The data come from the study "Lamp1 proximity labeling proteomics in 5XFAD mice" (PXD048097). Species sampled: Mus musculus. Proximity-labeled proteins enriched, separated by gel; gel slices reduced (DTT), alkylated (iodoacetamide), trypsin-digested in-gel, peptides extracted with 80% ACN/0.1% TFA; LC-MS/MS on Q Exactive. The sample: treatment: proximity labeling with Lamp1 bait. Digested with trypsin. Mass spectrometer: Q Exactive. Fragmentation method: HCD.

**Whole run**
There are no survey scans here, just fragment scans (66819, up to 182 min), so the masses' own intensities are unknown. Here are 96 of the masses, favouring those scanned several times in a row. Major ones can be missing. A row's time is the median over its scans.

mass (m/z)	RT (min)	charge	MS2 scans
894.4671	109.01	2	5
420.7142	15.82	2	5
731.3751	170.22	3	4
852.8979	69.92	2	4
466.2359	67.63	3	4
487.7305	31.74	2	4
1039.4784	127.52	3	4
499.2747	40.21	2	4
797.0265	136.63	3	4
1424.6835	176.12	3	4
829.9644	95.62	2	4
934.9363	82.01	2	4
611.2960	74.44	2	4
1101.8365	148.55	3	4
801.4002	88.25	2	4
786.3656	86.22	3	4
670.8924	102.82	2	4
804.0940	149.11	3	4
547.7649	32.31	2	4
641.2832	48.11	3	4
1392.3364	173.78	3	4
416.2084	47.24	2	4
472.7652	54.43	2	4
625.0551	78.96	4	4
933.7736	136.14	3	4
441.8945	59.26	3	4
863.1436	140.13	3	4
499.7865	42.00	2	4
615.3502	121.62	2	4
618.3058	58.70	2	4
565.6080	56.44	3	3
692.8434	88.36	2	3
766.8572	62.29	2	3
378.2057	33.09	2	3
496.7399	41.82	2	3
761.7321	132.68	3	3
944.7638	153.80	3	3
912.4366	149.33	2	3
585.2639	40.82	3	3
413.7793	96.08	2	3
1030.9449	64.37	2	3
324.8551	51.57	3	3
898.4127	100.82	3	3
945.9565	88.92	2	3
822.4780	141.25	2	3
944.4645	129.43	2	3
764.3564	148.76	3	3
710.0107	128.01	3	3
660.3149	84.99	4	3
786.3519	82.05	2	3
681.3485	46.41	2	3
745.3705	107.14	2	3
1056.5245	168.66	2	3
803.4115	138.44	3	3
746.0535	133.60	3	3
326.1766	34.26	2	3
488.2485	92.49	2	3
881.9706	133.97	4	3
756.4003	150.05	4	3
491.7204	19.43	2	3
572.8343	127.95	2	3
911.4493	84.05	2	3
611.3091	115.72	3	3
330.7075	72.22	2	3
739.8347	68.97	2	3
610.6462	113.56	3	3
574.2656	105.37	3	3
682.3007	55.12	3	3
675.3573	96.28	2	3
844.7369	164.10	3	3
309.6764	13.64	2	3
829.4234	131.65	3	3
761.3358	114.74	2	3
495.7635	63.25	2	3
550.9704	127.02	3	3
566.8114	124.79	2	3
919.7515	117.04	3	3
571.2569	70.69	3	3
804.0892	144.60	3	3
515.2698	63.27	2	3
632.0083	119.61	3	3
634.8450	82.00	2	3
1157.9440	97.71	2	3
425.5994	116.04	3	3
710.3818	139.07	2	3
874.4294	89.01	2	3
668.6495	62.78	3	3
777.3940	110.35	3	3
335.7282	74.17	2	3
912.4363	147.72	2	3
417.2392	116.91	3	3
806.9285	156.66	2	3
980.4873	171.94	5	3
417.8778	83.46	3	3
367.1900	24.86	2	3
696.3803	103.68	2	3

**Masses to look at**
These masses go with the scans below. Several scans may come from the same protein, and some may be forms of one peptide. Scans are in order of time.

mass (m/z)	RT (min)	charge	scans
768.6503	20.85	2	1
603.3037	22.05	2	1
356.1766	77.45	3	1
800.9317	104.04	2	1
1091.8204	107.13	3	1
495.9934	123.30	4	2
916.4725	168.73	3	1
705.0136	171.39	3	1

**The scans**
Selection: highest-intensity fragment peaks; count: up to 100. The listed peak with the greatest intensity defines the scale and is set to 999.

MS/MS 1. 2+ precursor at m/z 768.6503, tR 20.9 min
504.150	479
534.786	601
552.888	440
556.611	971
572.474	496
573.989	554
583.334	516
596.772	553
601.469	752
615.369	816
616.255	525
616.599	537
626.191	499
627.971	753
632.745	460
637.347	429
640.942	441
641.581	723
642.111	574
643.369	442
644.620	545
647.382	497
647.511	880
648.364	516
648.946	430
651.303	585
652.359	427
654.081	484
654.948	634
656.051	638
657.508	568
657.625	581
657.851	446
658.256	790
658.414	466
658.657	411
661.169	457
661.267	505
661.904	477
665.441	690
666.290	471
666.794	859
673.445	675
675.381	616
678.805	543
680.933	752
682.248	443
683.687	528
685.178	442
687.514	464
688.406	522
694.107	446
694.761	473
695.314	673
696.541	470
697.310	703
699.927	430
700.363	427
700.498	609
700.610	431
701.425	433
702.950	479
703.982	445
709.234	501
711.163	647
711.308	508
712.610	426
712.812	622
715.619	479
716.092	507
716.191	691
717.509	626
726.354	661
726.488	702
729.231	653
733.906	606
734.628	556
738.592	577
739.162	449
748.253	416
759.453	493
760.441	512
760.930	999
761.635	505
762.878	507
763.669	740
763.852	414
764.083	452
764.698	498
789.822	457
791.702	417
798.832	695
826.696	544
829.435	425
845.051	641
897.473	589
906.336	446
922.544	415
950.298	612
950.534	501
Marked peaks: none
Likeliest peptide: no reliable match

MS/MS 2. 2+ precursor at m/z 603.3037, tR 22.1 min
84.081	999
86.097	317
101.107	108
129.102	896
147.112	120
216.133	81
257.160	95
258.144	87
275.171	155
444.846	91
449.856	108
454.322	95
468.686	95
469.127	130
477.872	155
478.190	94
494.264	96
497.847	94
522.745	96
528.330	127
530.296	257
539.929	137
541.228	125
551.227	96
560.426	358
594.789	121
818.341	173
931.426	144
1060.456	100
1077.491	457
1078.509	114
Marked peaks: Imm-K-17 = 84.08, y1-18 = 129.10, y9 = 1077.49, Imm-L/I = 86.10, b7 = 818.34, y2 = 275.17, b8 = 931.43, parent-17^2 = 594.79, y1 = 147.11, a1 = 101.11, y9-17 = 1060.46, y2-18 = 257.16, y2-17 = 258.14, b2 = 216.13
Likeliest peptide: KSEESQEIQK, 0.99
Protein: Rho-associated protein kinase 2 (Rock2, P70336)

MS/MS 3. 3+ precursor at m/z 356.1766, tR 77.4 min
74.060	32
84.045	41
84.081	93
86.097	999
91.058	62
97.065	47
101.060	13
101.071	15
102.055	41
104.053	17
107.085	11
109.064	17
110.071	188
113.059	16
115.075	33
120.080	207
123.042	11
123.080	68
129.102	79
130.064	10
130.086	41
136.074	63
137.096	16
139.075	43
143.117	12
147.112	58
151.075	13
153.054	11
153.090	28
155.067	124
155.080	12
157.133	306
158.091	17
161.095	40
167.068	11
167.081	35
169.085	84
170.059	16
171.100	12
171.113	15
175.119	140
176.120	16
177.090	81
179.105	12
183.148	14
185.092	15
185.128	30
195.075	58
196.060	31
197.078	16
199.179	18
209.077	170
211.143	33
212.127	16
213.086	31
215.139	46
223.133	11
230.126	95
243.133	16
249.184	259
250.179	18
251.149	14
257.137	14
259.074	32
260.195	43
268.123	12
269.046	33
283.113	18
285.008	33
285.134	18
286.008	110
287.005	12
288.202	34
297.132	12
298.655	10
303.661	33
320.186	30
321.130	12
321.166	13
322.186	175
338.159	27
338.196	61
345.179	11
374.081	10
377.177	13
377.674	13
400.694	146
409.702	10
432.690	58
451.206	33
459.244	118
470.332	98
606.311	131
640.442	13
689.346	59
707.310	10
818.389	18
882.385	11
Marked peaks: Imm-L/I = 86.10, a2 = 157.13, Imm-F = 120.08, Imm-H = 110.07, y2 = 322.19, y1 = 175.12, y4 = 606.31, y3 = 459.24, y3^2 = 230.13, y5-64 = 689.35, y6-18^2 = 432.69, internal IE-28 = 215.14, Imm-E-18 = 84.05, Imm-E = 102.06, y4^2 = 303.66, b2 = 185.13, internal FH = 285.13, y6-64 = 818.39, Imm-M = 104.05, y1-17 = 158.09, internal IE = 243.13, y1+i = 176.12, internal FH-28 = 257.14, y5^2 = 377.18, y6 = 882.39, y5-64^2 = 345.18
Likeliest peptide: AIEM[Oxidation]FHFR, 0.99
Protein: Acyl-coenzyme A thioesterase 11 (Acot11, Q8VHQ9)

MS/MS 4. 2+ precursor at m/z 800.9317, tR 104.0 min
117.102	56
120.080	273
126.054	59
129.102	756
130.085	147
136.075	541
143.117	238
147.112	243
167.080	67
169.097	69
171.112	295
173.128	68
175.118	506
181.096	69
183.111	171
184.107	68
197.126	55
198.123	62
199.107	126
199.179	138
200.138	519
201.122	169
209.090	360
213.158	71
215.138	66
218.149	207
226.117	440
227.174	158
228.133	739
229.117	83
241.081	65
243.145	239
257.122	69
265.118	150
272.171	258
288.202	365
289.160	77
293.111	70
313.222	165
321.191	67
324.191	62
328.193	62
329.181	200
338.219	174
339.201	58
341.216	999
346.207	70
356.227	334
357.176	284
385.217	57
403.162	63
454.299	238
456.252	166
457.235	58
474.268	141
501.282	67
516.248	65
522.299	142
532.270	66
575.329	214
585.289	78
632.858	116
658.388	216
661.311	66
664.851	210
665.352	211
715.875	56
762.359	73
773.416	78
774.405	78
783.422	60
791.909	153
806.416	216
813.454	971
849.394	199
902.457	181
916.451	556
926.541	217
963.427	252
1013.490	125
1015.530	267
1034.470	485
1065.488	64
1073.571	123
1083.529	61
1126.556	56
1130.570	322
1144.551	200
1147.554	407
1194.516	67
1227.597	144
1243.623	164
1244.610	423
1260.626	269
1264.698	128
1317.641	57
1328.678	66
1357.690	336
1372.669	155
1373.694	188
Marked peaks: b3 = 341.22, y1-18 = 129.10, b2 = 228.13, a2 = 200.14, y9 = 1034.47, y10 = 1147.55, y11 = 1260.63, y8 = 963.43, y1 = 147.11, b4 = 454.30, y7 = 849.39, a3 = 313.22, y1-17 = 130.09, y6 = 762.36, y4 = 532.27, y5 = 661.31, b3-17 = 324.19, y3-18 = 385.22
Likeliest peptide: NLLLLANSTEEQQK, 0.99
Protein: Rho-associated protein kinase 2 (Rock2, P70336)

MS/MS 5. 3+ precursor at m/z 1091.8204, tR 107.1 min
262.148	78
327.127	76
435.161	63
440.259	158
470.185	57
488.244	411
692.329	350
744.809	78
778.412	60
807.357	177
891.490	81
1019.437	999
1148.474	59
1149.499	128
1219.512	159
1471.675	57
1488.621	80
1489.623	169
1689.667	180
Marked peaks: y9 = 1019.44, y4 = 488.24, y6 = 692.33, y17 = 1689.67, y7 = 807.36, y11 = 1219.51, b8 = 891.49, y14 = 1488.62, y2 = 262.15, y14^2 = 744.81, internal GPGD = 327.13, b7 = 778.41, y10 = 1148.47, b14 = 1471.68, internal PGDAE = 470.19
Likeliest peptide: SQLQALHIGM[Oxidation]DSSSIGSGPGDAEPDDGFPESR, 0.90
Protein: Rho-associated protein kinase 2 (Rock2, P70336)

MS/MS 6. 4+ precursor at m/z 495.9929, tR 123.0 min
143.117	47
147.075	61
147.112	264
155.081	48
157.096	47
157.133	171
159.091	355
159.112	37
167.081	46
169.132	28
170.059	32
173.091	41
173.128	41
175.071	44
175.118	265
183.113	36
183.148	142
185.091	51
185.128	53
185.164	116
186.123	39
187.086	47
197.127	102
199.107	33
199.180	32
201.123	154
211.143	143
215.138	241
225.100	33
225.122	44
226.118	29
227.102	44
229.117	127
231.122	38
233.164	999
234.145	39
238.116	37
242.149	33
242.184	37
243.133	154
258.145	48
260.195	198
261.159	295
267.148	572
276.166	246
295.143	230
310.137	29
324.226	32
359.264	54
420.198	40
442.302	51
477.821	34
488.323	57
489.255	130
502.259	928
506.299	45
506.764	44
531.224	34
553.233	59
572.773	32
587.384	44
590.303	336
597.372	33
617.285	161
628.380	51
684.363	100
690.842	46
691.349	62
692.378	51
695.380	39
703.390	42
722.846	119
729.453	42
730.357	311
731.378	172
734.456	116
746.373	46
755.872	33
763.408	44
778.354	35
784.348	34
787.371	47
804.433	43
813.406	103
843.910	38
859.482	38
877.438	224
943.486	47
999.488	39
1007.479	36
Marked peaks: a2 = 267.15, Imm-W = 159.09, y1 = 147.11, b2 = 295.14, y2 = 260.20, y12^2 = 722.85, y12-64^2+i = 691.35, y3 = 359.26, y4-64 = 442.30, y5-64 = 628.38, y5 = 692.38, y8-64 = 943.49, y13^2 = 787.37, y12-64^2 = 690.84, y4 = 506.30, y6 = 763.41, y14^2 = 843.91, y2-18 = 242.18, y8 = 1007.48, y13-18^2 = 778.35, y9^2 = 572.77
Likeliest peptide: FFLEN[Deamidated]GKHDEAWM[Oxidation]VLK, 0.95
Protein: Synaptic vesicle glycoprotein 2A (Sv2a, Q9JIS5)

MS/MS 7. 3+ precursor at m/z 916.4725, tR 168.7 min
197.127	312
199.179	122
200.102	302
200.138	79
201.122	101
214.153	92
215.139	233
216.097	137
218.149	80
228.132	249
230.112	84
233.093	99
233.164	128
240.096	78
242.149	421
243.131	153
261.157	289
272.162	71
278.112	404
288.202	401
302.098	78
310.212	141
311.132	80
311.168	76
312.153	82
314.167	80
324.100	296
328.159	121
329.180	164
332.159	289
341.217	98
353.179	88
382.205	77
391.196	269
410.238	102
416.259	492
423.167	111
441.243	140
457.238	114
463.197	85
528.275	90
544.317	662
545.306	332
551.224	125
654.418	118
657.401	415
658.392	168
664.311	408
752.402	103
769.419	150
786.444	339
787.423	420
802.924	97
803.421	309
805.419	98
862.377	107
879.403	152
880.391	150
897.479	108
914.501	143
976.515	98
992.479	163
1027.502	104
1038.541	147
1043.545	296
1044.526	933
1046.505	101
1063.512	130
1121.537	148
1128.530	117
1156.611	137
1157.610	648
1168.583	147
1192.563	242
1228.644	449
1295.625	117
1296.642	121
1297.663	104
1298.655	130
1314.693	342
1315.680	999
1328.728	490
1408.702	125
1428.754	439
Marked peaks: y11 = 1315.68, y8 = 1044.53, y4 = 544.32, y9 = 1157.61, y3 = 416.26, y10 = 1228.64, y12 = 1428.75, internal QL = 242.15, y5 = 657.40, b5 = 664.31, y2 = 288.20, y6 = 786.44, internal QA = 200.10, b2 = 324.10, internal VQ = 228.13, internal LE-28 = 215.14, internal QLS = 329.18, b8 = 992.48, internal LE = 243.13, b7 = 879.40, y6-17 = 769.42, internal QIQA = 441.24, internal SQ = 216.10, y11-17 = 1298.66, b4 = 551.22, internal QAQ = 328.16, internal QLSQ = 457.24, b3 = 423.17, y7-18 = 897.48, b7-17 = 862.38, y11-18 = 1297.66, y8-17 = 1027.50, internal LS = 201.12, y14-18^2 = 805.42, internal VQL = 341.22, internal QL-28 = 214.15, internal ALE = 314.17, internal VQ-28 = 200.14, internal QLS-18 = 311.17
Likeliest peptide: YC[Carbamidomethyl]VQLSQIQAQISALEEQ[Deamidated]LQQIR, 0.65; alternatively YC[Carbamidomethyl]VQLSQIQAQISALEEQLQ[Deamidated]QIR, 0.30
Protein: Keratin, type I cytoskeletal 10 (KRT10, P13645, Homo sapiens) (or a close relative), a common contaminant

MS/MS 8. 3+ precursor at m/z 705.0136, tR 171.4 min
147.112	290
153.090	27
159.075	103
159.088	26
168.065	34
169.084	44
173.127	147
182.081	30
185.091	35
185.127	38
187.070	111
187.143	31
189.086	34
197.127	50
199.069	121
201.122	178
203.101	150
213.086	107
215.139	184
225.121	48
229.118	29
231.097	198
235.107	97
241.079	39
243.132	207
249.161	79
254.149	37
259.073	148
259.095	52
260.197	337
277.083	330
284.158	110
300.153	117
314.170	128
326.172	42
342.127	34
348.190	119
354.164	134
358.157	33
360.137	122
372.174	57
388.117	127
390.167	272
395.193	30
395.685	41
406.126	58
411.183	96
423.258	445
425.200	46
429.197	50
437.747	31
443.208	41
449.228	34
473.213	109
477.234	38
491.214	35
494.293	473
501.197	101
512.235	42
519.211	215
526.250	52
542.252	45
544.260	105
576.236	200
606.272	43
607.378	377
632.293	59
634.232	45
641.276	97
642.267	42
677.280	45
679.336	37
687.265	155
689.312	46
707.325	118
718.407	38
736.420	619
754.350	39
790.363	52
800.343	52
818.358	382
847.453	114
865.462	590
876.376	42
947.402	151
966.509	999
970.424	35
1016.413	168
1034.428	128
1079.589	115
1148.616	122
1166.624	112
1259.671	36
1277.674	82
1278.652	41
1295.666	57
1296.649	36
Marked peaks: y8 = 966.51, y6 = 736.42, y7 = 865.46, y4 = 494.29, y3 = 423.26, b7 = 818.36, y5 = 607.38, y2 = 260.20, internal EM[Oxidation] = 277.08, y1 = 147.11, internal LEM[Oxidation] = 390.17, internal LEM[Oxidation]Q[Deamidated] = 519.21, internal LE = 243.13, b5 = 576.24, internal TE = 231.10, internal LT = 215.14, internal SL = 201.12, b9-18 = 1016.41, b6-18 = 687.27, b8 = 947.40, internal TE-28 = 203.10, internal EM[Oxidation]-18 = 259.07, internal SL-28 = 173.13, internal Q[Deamidated]IE-18 = 354.16, internal ELA = 314.17, b9 = 1034.43, internal EM[Oxidation]Q[Deamidated]-18 = 388.12, internal TEE = 360.14, y10-18 = 1148.62, internal LAY = 348.19, b3 = 300.15, y9 = 1079.59, y7-18 = 847.45, y10 = 1166.62, b2 = 187.07, internal TE-18 = 213.09, a2 = 159.08, internal AY = 235.11, b6-64 = 641.28, b4-18 = 411.18, internal EM[Oxidation]Q[Deamidated] = 406.13, internal Q[Deamidated]IE = 372.17, y11 = 1295.67, a7 = 790.36, b7-18 = 800.34, internal LT-18 = 197.13, b4 = 429.20, internal LE-18 = 225.12, b5-64 = 512.24, internal EELA = 443.21, internal ELAY = 477.23, internal LA = 185.13, y6-18 = 718.41, internal TEE-18 = 342.13, internal DLE = 358.16, internal LT-28 = 187.14, internal DL = 229.12
Likeliest peptide: ADLEM[Oxidation]Q[Deamidated]IESLTEELAYLK, 0.98
Protein: Keratin, type I cytoskeletal 10 (KRT10, P13645, Homo sapiens) (or a close relative), a common contaminant

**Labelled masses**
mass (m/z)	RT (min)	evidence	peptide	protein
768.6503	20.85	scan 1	not assigned	-
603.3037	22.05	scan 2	KSEESQEIQK	Rock2
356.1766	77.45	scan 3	AIEM[Oxidation]FHFR	Acot11
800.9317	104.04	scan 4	NLLLLANSTEEQQK	Rock2
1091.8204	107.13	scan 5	SQLQALHIGM[Oxidation]DSSSIGSGPGDAEPDDGFPESR	Rock2
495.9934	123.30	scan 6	FFLEN[Deamidated]GKHDEAWM[Oxidation]VLK	Sv2a
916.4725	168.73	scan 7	YC[Carbamidomethyl]VQLSQIQAQISALEEQ[Deamidated]LQQIR (site uncertain)	KRT10 of Homo sapiens (or a close relative), a contaminant
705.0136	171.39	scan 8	ADLEM[Oxidation]Q[Deamidated]IESLTEELAYLK	KRT10 of Homo sapiens (or a close relative), a contaminant

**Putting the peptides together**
- Scans 2, 4 and 5: 3 peptides of Rho-associated protein kinase 2 (Rock2, P70336). These scans cover residues 438-447, 1121-1152 and 1326-1339 of its 1388 residues.
- Scans 7 and 8: 2 peptides of Keratin, type I cytoskeletal 10 (KRT10, P13645, Homo sapiens), a common contaminant. These scans cover residues 267-284 and 400-422 of its 584 residues.